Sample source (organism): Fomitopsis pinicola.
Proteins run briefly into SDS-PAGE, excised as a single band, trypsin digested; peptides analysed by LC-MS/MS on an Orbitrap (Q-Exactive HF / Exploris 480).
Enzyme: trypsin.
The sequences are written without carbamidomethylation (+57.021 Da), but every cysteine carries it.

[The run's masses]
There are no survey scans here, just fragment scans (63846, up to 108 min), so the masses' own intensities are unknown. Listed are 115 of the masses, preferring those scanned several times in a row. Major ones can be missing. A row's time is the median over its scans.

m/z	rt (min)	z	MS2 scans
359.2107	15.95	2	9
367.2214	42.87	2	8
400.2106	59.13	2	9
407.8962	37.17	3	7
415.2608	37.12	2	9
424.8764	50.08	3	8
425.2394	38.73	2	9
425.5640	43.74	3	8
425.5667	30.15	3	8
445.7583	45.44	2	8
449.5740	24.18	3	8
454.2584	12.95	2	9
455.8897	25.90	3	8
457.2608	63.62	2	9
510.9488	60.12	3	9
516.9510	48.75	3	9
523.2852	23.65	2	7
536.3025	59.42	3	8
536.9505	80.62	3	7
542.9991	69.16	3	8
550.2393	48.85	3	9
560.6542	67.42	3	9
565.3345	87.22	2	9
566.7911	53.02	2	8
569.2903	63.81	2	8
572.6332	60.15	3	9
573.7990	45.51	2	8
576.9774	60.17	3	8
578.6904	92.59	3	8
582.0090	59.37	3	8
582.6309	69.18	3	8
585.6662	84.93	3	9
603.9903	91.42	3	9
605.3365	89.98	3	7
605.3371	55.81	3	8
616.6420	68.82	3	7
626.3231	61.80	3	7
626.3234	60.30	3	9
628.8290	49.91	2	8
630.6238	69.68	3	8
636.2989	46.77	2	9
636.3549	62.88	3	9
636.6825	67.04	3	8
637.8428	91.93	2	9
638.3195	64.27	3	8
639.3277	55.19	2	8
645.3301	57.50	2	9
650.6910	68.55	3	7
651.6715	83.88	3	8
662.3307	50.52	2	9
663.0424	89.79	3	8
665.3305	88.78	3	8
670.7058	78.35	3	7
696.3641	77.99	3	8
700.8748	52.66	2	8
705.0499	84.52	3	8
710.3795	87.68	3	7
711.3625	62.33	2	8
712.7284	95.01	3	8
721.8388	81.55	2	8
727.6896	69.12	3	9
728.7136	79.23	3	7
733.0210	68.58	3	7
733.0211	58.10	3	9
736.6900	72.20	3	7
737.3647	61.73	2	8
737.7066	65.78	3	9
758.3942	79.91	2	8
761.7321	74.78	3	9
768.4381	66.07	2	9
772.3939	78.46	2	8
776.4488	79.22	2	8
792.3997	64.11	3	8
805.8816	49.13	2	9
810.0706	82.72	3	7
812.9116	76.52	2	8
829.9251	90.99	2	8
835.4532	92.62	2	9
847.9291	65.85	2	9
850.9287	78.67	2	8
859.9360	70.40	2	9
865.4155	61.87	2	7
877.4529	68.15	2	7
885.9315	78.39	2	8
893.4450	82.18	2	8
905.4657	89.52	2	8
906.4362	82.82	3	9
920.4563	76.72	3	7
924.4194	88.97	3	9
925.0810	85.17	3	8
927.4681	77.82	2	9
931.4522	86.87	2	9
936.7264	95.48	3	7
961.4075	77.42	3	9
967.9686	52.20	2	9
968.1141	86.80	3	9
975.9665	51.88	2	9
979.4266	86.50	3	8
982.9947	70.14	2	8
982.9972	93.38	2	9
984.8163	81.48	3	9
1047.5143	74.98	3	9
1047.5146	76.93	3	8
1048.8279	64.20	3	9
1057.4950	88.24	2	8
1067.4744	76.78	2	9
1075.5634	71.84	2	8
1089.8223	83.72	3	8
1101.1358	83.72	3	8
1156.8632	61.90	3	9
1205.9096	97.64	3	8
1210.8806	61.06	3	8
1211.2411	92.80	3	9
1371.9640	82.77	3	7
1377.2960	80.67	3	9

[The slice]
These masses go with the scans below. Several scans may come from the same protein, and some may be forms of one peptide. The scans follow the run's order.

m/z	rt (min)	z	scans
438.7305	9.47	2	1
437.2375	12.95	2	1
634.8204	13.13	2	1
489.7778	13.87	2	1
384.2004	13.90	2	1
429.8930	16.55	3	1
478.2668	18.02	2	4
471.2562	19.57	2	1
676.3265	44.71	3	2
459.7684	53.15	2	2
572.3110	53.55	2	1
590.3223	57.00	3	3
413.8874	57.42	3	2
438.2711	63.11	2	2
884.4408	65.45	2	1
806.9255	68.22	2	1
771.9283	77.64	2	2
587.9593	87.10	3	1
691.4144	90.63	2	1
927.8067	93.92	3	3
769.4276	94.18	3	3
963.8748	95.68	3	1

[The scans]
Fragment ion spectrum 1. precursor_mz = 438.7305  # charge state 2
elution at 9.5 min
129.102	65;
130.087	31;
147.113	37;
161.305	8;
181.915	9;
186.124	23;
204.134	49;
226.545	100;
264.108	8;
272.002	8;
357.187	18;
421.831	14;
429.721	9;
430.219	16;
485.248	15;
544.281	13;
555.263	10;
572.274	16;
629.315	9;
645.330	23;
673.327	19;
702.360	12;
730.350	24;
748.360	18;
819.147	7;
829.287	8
Proposed peptide: RAEQSTGK [99%]
Source protein: TPR-like protein (FOMPIDRAFT_1047733, S8EHH3, Fomitopsis schrenkii)
Peak identities: {"y1": 147.11, "y2": 204.13, "b3": 357.19, "b4": 485.25, "b5": 572.27, "b6": 673.33, "b7": 730.35, "y1-H2O": 129.10, "y1-NH3": 130.09, "y2-H2O": 186.12, "a5": 544.28, "a6": 645.33, "parent-H2O(2+)": 429.72, "parent-NH3(2+)": 430.22}

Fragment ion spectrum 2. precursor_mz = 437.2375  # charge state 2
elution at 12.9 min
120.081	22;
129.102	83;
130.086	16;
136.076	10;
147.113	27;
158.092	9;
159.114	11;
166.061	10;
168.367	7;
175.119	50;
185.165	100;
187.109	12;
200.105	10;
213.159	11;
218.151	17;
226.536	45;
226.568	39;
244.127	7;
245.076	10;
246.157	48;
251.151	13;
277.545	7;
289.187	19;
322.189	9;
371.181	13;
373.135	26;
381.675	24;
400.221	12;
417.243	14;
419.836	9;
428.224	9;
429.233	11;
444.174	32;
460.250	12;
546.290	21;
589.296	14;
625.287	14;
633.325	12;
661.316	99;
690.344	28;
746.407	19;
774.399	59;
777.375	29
Proposed peptide: VLDEQAAK [99%]
Source protein: Glutamate synthase [NADH] (FOMPIDRAFT_1044546, S8ELY4, Fomitopsis schrenkii)
Peak identities: {"y1": 147.11, "y2": 218.15, "y3": 289.19, "y4": 417.24, "y5": 546.29, "y6": 661.32, "y7": 774.40, "b2": 213.16, "y1-H2O": 129.10, "y1-NH3": 130.09, "y4-NH3": 400.22, "a2": 185.17, "DEQ internal": 373.14, "DEQA internal": 444.17}

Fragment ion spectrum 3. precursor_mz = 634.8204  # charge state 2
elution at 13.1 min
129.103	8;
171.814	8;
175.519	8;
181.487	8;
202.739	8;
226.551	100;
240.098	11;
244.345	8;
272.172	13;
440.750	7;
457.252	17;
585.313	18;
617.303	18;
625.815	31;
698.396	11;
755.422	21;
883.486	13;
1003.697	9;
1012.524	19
Proposed peptide: QQEQGLQGQPR [99%]
Source protein: Ras protein (FOMPIDRAFT_1024347, S8E1S3, Fomitopsis schrenkii)
Peak identities: {"y2": 272.17, "y4": 457.25, "y5": 585.31, "y6": 698.40, "y7": 755.42, "y8": 883.49, "y9": 1012.52, "b2-NH3": 240.10, "parent-H2O(2+)": 625.82}

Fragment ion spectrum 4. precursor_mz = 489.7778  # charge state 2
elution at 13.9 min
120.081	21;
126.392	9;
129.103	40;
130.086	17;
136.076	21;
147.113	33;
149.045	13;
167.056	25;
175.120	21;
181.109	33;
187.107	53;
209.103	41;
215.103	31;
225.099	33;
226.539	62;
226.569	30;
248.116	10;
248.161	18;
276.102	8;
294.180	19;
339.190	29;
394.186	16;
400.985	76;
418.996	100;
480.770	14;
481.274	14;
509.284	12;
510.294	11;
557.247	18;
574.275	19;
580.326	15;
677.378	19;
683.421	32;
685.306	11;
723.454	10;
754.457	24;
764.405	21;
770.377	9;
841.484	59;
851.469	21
Proposed peptide: HSAPVNVVR [98%]
Source protein: CAF1B/HIR1 beta-propeller domain-containing protein (FOMPIDRAFT_1159385, S8EE47, Fomitopsis schrenkii)
Peak identities: {"y1": 175.12, "y6": 683.42, "y7": 754.46, "y8": 841.48, "b2": 225.10, "parent-H2O(2+)": 480.77, "parent-H2O(2+)+i": 481.27}

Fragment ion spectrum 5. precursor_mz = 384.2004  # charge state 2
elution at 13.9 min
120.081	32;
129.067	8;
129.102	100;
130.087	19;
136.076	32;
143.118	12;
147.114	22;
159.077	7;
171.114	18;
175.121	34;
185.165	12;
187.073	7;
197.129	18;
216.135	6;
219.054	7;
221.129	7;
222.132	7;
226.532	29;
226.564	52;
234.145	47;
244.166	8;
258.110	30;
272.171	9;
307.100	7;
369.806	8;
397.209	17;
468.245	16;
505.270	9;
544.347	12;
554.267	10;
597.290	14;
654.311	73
Proposed peptide: LGEAYSK [99%]
Source protein: TPR-like protein (FOMPIDRAFT_1047733, S8EHH3, Fomitopsis schrenkii)
Peak identities: {"y1": 147.11, "y2": 234.15, "y3": 397.21, "y4": 468.25, "y5": 597.29, "y6": 654.31, "b2": 171.11, "y1-H2O": 129.10, "y1-NH3": 130.09, "y2-H2O": 216.14, "a2": 143.12, "GEA internal": 258.11, "imm Y": 136.08}

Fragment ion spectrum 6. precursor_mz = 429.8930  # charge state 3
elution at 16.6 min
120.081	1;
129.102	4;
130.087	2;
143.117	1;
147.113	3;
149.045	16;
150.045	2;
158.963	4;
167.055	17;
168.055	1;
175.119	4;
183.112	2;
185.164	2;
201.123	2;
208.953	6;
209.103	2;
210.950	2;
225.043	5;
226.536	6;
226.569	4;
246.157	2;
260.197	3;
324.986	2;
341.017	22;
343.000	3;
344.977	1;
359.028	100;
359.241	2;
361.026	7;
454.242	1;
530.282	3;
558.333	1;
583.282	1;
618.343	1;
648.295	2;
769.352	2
Proposed peptide: EVSREEGAALAR [90%]
Source protein: Ras protein (FOMPIDRAFT_1024347, S8E1S3, Fomitopsis schrenkii)
Peak identities: {"y1": 175.12, "y2": 246.16, "y3": 359.24, "y6": 558.33, "y10(2+)": 530.28, "b4-H2O": 454.24, "b5-H2O": 583.28, "b7-H2O": 769.35, "a2": 201.12}

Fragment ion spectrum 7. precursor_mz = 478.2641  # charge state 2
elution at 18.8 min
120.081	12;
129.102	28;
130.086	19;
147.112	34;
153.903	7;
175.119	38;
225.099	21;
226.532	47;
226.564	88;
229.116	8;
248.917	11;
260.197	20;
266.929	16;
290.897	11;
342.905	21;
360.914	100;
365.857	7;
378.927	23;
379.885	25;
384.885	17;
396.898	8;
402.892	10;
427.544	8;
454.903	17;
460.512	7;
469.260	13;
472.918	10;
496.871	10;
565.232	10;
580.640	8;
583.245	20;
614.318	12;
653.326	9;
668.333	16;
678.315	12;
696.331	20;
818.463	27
Proposed peptide: HSVDSGILK [99%]
Source protein: Glutamate synthase [NADH] (FOMPIDRAFT_1044546, S8ELY4, Fomitopsis schrenkii)
Peak identities: {"y1": 147.11, "y2": 260.20, "y8": 818.46, "b2": 225.10, "b6": 583.25, "b7": 696.33, "y1-H2O": 129.10, "y1-NH3": 130.09, "b6-H2O": 565.23, "b7-H2O": 678.32, "a7": 668.33, "parent-H2O(2+)": 469.26}

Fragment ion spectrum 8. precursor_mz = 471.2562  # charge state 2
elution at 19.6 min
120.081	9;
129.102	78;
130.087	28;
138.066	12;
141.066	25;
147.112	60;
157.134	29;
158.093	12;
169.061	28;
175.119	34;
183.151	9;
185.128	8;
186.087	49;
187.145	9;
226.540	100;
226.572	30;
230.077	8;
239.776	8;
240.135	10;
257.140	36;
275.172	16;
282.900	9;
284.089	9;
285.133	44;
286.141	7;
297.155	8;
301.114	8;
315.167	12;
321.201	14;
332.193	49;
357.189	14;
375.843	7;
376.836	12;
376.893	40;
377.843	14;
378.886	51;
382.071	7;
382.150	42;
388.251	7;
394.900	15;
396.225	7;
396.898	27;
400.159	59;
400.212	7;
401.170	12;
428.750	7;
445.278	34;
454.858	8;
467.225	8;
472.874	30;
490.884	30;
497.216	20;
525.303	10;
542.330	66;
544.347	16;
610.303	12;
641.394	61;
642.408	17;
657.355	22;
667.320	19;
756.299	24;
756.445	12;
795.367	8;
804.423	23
Proposed peptide: ANDPVGLQK [99%]
Source protein: Glutamate synthase [NADH] (FOMPIDRAFT_1044546, S8ELY4, Fomitopsis schrenkii)
Peak identities: {"y1": 147.11, "y2": 275.17, "y3": 388.25, "y4": 445.28, "y5": 544.35, "y6": 641.39, "y6(2+)": 321.20, "b2": 186.09, "b3": 301.11, "y1-H2O": 129.10, "y1-NH3": 130.09, "b2-NH3": 169.06, "b3-NH3": 284.09, "a2": 158.09}
Apparently also in the isolation window: HFDPIGQK (2+, m/z 471.25): b2 285.13, y3 332.19, b3 400.16, b4 497.22, y5 542.33, y6 657.36, b6 667.32, y7 804.42

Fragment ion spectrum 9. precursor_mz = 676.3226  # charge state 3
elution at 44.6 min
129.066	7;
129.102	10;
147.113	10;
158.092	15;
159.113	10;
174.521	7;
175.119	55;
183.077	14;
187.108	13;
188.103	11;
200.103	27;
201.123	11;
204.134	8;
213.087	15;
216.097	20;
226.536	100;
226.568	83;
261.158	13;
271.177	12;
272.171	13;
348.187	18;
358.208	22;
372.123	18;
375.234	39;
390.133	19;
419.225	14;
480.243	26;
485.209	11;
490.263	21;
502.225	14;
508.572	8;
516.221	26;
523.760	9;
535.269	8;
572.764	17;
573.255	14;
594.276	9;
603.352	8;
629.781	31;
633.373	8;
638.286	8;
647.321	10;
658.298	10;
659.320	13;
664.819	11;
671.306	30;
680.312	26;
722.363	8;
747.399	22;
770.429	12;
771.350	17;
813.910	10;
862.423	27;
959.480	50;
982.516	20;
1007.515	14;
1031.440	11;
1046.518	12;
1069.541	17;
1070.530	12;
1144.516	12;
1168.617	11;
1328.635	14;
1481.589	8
Proposed peptide: AQNSGQLCVSPDHVYVPR [90%]
Source protein: Aldehyde dehydrogenase (FOMPIDRAFT_1031971, S8FG50, Fomitopsis schrenkii)
Peak identities: {"y1": 175.12, "y2": 272.17, "y5": 633.37, "y6": 770.43, "y8": 982.52, "y9": 1069.54, "y9(2+)": 535.27, "y10": 1168.62, "y11": 1328.64, "y11(2+)": 664.82, "y14(2+)": 813.91, "b2": 200.10, "y1-NH3": 158.09, "b2-NH3": 183.08}

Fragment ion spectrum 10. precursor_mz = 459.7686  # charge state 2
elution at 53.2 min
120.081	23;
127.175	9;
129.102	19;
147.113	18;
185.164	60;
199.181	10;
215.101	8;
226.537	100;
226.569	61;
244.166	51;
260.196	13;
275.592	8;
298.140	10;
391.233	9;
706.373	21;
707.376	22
Proposed peptide: VIDVTFPK [98%]
Source protein: Glutamate synthase [NADH] (FOMPIDRAFT_1044546, S8ELY4, Fomitopsis schrenkii)
Peak identities: {"y1": 147.11, "y2": 244.17, "y3": 391.23, "y6": 706.37, "y1-H2O": 129.10, "a2": 185.16, "DV internal": 215.10, "imm F": 120.08}

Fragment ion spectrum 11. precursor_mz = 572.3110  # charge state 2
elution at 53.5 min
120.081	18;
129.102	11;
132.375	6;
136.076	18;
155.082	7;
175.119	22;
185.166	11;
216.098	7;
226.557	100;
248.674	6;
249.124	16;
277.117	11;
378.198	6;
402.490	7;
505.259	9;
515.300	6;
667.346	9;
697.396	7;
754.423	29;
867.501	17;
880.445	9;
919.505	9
Proposed peptide: EFLGPSQLPR [90%]
Source protein: TPR-like protein (FOMPIDRAFT_1047733, S8EHH3, Fomitopsis schrenkii)
Peak identities: {"y1": 175.12, "y6": 697.40, "y7": 754.42, "y8": 867.50, "b2": 277.12, "a2": 249.12, "imm F": 120.08}

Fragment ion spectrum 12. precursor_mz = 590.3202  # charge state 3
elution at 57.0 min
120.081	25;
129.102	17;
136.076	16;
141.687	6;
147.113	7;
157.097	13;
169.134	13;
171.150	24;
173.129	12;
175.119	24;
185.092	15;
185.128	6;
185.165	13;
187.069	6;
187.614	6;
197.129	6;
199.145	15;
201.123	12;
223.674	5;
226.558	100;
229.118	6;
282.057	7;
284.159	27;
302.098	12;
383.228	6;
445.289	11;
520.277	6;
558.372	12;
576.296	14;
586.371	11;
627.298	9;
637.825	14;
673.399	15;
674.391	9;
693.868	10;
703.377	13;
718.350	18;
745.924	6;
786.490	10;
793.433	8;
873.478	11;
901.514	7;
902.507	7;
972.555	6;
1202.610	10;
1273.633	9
Proposed peptide: SPVVIADDADLDLAAKR [99%]
Source protein: Aldehyde dehydrogenase (FOMPIDRAFT_1031971, S8FG50, Fomitopsis schrenkii)
Peak identities: {"y1": 175.12, "y4": 445.29, "y5": 558.37, "y6": 673.40, "y7": 786.49, "y8": 901.51, "y9": 972.56, "y11": 1202.61, "y12": 1273.63, "y13(2+)": 693.87, "b2": 185.09, "b3": 284.16, "b4": 383.23, "a2": 157.10, "ADD internal": 302.10}

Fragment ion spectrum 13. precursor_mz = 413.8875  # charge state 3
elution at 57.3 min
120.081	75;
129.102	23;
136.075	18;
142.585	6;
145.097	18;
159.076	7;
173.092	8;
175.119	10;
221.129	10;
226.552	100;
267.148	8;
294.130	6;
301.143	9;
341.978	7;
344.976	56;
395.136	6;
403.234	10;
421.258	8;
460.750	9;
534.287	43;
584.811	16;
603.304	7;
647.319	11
Proposed peptide: ATFDRLDVFR [99%]
Source protein: Ras protein (FOMPIDRAFT_1024347, S8E1S3, Fomitopsis schrenkii)
Peak identities: {"y1": 175.12, "y3": 421.26, "y6(2+)": 403.23, "y7(2+)": 460.75, "y8(2+)": 534.29, "y9(2+)": 584.81, "b2": 173.09, "a2": 145.10, "imm F": 120.08}

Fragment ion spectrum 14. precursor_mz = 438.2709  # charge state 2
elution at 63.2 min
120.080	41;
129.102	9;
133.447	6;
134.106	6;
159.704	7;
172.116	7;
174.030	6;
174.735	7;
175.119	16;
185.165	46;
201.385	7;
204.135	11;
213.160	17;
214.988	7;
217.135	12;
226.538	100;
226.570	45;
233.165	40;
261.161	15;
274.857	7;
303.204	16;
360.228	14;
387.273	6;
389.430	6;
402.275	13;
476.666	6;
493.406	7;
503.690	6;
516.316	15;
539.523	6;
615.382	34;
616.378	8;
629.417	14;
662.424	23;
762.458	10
Proposed peptide: LFVELVR [98%]
Source protein: Ras protein (FOMPIDRAFT_1024347, S8E1S3, Fomitopsis schrenkii)
Peak identities: {"y1": 175.12, "y3": 387.27, "y4": 516.32, "y5": 615.38, "y6": 762.46, "b2": 261.16, "b3": 360.23, "a2": 233.17, "imm F": 120.08}

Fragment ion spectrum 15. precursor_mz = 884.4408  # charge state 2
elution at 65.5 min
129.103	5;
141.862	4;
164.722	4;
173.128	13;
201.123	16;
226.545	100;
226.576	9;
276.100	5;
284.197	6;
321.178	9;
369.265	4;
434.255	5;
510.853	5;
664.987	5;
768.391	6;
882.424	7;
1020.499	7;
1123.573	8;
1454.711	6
Proposed peptide: SLLDSELQNGNYISSK [90%]
Source protein: Glutamate synthase [NADH] (FOMPIDRAFT_1044546, S8ELY4, Fomitopsis schrenkii)
Peak identities: {"y3": 321.18, "y4": 434.26, "y7": 768.39, "y8": 882.42, "y10": 1123.57, "b2": 201.12, "y1-H2O": 129.10, "a2": 173.13}

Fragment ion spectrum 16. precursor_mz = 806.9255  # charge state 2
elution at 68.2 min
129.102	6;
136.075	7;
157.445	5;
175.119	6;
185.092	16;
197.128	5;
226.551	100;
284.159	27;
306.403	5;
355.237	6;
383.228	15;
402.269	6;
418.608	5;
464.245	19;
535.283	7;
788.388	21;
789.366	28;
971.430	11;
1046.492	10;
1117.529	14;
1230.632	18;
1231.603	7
Compared with scan 12, the neutral mass is about 156.10 Da lighter. The peaks in common include scan 12's b2, b3 and b4. Shifted by that mass: that scan's y5 to 402.27 (y4 here), y11 to 1046.49 (y10 here), y12 to 1117.53 (y11 here).
Proposed peptide: SPVVIADDADLDLAAK [90%]
Source protein: Aldehyde dehydrogenase (FOMPIDRAFT_1031971, S8FG50, Fomitopsis schrenkii)
Peak identities: {"y4": 402.27, "y10": 1046.49, "y11": 1117.53, "y12": 1230.63, "b2": 185.09, "b3": 284.16, "b4": 383.23, "y1-H2O": 129.10}

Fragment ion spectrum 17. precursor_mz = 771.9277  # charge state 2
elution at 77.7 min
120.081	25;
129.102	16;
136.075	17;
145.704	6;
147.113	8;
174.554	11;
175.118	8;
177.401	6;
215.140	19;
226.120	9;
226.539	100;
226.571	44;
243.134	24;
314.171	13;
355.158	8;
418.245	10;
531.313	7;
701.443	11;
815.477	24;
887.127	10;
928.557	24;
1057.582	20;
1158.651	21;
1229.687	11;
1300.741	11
Proposed peptide: LEAATELNGLISGVR [99%]
Source protein: Aldehyde dehydrogenase (FOMPIDRAFT_1031971, S8FG50, Fomitopsis schrenkii)
Peak identities: {"y1": 175.12, "y4": 418.25, "y7": 701.44, "y8": 815.48, "y9": 928.56, "y11": 1158.65, "y12": 1229.69, "y13": 1300.74, "b2": 243.13, "b3": 314.17, "a2": 215.14}

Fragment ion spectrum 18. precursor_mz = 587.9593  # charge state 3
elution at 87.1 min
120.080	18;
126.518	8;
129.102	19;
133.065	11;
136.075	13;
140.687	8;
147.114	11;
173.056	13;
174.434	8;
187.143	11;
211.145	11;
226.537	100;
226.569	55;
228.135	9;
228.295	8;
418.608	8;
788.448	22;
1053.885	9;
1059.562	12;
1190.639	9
Proposed peptide: DGDGAGVMTGIPHLFFK [90%]
Source protein: Glutamate synthase [NADH] (FOMPIDRAFT_1044546, S8ELY4, Fomitopsis schrenkii)
Peak identities: {"y1": 147.11, "y6": 788.45, "y10": 1190.64, "b2": 173.06, "y1-H2O": 129.10, "AGV internal": 228.14, "imm F": 120.08}

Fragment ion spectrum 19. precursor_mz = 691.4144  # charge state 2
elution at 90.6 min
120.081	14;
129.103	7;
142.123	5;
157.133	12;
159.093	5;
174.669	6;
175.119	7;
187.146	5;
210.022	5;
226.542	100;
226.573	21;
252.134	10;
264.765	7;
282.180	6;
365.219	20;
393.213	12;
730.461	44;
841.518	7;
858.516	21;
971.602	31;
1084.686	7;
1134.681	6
Proposed peptide: EPAILQPFVVLR [90%]
Source protein: Glutamate synthase [NADH] (FOMPIDRAFT_1044546, S8ELY4, Fomitopsis schrenkii)
Peak identities: {"y1": 175.12, "y6": 730.46, "y7": 858.52, "y8": 971.60, "y9": 1084.69, "b4-H2O": 393.21, "PAI internal": 282.18, "imm F": 120.08}

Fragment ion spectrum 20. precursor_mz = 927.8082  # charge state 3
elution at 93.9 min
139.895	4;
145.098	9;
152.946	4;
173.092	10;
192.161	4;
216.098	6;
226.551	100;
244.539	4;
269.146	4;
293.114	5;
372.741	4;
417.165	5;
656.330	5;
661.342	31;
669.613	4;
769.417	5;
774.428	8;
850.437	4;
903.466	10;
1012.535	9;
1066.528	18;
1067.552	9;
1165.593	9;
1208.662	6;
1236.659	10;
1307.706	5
Proposed peptide: TNSGTLVINDTTSQLAVYELPFGGQR [90%]
Source protein: Aldehyde dehydrogenase (FOMPIDRAFT_1031971, S8FG50, Fomitopsis schrenkii)
Peak identities: {"y6": 661.34, "y7": 774.43, "y8": 903.47, "y9": 1066.53, "y10": 1165.59, "b2": 216.10, "b7-NH3": 656.33, "b8-NH3": 769.42}

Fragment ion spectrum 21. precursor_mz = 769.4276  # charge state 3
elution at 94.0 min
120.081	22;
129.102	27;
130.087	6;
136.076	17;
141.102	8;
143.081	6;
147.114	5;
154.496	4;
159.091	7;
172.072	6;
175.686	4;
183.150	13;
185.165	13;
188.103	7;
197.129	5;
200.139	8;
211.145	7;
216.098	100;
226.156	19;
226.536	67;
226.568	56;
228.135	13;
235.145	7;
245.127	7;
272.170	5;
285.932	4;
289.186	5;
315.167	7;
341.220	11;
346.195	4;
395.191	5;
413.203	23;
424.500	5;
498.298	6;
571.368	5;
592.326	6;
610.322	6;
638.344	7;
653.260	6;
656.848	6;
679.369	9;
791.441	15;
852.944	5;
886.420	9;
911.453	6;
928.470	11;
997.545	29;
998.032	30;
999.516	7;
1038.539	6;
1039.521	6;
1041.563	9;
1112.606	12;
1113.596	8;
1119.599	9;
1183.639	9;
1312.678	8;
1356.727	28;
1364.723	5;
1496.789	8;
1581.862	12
Proposed peptide: LVQENLLALEAAINEDLGKPR [90%]
Source protein: Aldehyde dehydrogenase (FOMPIDRAFT_1031971, S8FG50, Fomitopsis schrenkii)
Peak identities: {"y2": 272.17, "y8": 928.47, "y9": 1041.56, "y10": 1112.61, "y11": 1183.64, "y11(2+)": 592.33, "y12": 1312.68, "y12(2+)": 656.85, "y14": 1496.79, "b3": 341.22, "y8-NH3": 911.45, "y19-H2O(2+)": 1038.54, "b6-H2O": 679.37, "a2": 185.17}
Apparently also in the isolation window: TNVPLSDPKPFLLEFSSFAAK (3+, m/z 770.08): b2 216.10, y3 289.19, b3 315.17, y9 999.52, y14 1581.86

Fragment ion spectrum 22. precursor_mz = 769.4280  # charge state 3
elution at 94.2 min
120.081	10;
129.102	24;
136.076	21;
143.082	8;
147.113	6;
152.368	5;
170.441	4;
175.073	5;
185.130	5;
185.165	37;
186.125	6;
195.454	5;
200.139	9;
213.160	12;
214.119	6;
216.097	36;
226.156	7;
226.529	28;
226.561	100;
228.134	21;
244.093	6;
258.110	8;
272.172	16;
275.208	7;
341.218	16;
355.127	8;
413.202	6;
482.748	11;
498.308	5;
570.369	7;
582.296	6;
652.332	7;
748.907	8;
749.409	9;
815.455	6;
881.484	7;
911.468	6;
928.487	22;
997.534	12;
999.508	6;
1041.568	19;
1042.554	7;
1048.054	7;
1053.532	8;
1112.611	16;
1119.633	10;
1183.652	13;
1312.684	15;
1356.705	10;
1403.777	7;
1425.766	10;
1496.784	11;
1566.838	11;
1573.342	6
Same precursor as scan 21 and at about the same time. The peaks in common include scan 21's b3, y2, y8, y9, y10, y11 and y12.
Proposed peptide: LVQENLLALEAAINEDLGKPR [99%]
Source protein: Aldehyde dehydrogenase (FOMPIDRAFT_1031971, S8FG50, Fomitopsis schrenkii)
Peak identities: {"y2": 272.17, "y5": 570.37, "y8": 928.49, "y9": 1041.57, "y10": 1112.61, "y11": 1183.65, "y12": 1312.68, "y13": 1425.77, "y14(2+)": 748.91, "b2": 213.16, "b3": 341.22, "y8-NH3": 911.47, "a2": 185.17, "y14(2+)+i": 749.41}

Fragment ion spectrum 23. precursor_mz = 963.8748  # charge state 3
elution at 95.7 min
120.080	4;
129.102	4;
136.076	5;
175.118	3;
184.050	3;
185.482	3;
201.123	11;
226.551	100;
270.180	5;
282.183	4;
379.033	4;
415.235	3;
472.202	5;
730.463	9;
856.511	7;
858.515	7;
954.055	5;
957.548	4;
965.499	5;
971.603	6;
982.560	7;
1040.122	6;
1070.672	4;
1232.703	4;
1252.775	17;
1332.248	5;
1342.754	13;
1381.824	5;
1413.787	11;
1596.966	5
Against scan 19, this peptide measures about 1507.79 Da heavier. Recurring here: that scan's y1, y6, y7 and y8.
Proposed peptide: EVPTDGTILGPAAASKEPAILQPFVVLR [90%]
Source protein: Glutamate synthase [NADH] (FOMPIDRAFT_1044546, S8ELY4, Fomitopsis schrenkii)
Peak identities: {"y1": 175.12, "y6": 730.46, "y7": 858.52, "y8": 971.60, "y11": 1252.78, "y12": 1381.82, "y14": 1596.97, "y18(2+)": 954.06, "y19(2+)": 982.56, "b10-H2O": 965.50, "a2": 201.12, "PAI internal": 282.18, "PTDGT internal": 472.20, "imm F": 120.08}
Apparently also in the isolation window: VLGMIAGGTGITPMLQVIR (2+, m/z 964.05): b3 270.18, y7 856.51, y8 957.55, y13 1342.75, y14 1413.79

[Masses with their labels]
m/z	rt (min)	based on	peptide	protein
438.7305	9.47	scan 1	RAEQSTGK	TPR-like protein (S8EHH3)
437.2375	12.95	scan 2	VLDEQAAK	Glutamate synthase [NADH] (S8ELY4)
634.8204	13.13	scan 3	QQEQGLQGQPR	Ras protein (S8E1S3)
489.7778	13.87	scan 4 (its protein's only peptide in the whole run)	HSAPVNVVR	CAF1B/HIR1 beta-propeller domain-containing protein (S8EE47) (rests on one peptide)
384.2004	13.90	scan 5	LGEAYSK	TPR-like protein (S8EHH3)
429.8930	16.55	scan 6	EVSREEGAALAR	Ras protein (S8E1S3)
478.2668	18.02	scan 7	HSVDSGILK	Glutamate synthase [NADH] (S8ELY4)
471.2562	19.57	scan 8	ANDPVGLQK	Glutamate synthase [NADH] (S8ELY4)
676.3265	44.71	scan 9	AQNSGQLCVSPDHVYVPR	Aldehyde dehydrogenase (S8FG50)
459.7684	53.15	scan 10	VIDVTFPK	Glutamate synthase [NADH] (S8ELY4)
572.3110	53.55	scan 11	EFLGPSQLPR	TPR-like protein (S8EHH3)
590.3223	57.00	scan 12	SPVVIADDADLDLAAKR	Aldehyde dehydrogenase (S8FG50)
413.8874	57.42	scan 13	ATFDRLDVFR	Ras protein (S8E1S3)
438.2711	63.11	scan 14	LFVELVR	Ras protein (S8E1S3)
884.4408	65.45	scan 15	SLLDSELQNGNYISSK	Glutamate synthase [NADH] (S8ELY4)
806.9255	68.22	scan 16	SPVVIADDADLDLAAK	Aldehyde dehydrogenase (S8FG50)
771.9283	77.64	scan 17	LEAATELNGLISGVR	Aldehyde dehydrogenase (S8FG50)
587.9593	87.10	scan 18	DGDGAGVMTGIPHLFFK	Glutamate synthase [NADH] (S8ELY4)
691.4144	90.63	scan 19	EPAILQPFVVLR	Glutamate synthase [NADH] (S8ELY4)
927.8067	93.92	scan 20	TNSGTLVINDTTSQLAVYELPFGGQR	Aldehyde dehydrogenase (S8FG50)
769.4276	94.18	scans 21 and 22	LVQENLLALEAAINEDLGKPR	Aldehyde dehydrogenase (S8FG50)
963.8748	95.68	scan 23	EVPTDGTILGPAAASKEPAILQPFVVLR	Glutamate synthase [NADH] (S8ELY4)

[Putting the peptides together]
- Scans 1, 5 and 11: 3 peptides of TPR-like protein (FOMPIDRAFT_1047733, S8EHH3, Fomitopsis schrenkii). These scans cover residues 222-231, 412-419 and 718-724 of its 1446 residues.
- Scans 2, 7, 8, 10, 15, 18, 19 and 23: 8 peptides of Glutamate synthase [NADH] (FOMPIDRAFT_1044546, S8ELY4, Fomitopsis schrenkii). These scans cover residues 98-114, 140-148, 169-196, 646-653, 777-785, 1553-1560 and 1907-1922 of its 2153 residues.
- Scans 3, 6, 13 and 14: 4 peptides of Ras protein (FOMPIDRAFT_1024347, S8E1S3, Fomitopsis schrenkii). These scans cover residues 88-97, 124-135, 155-161 and 168-178 of its 200 residues.
- Scans 9, 12, 16, 17, 20, 21 and 22: 6 peptides of Aldehyde dehydrogenase (FOMPIDRAFT_1031971, S8FG50, Fomitopsis schrenkii). These scans cover residues 49-84, 228-244, 250-267 and 396-421 of its 480 residues.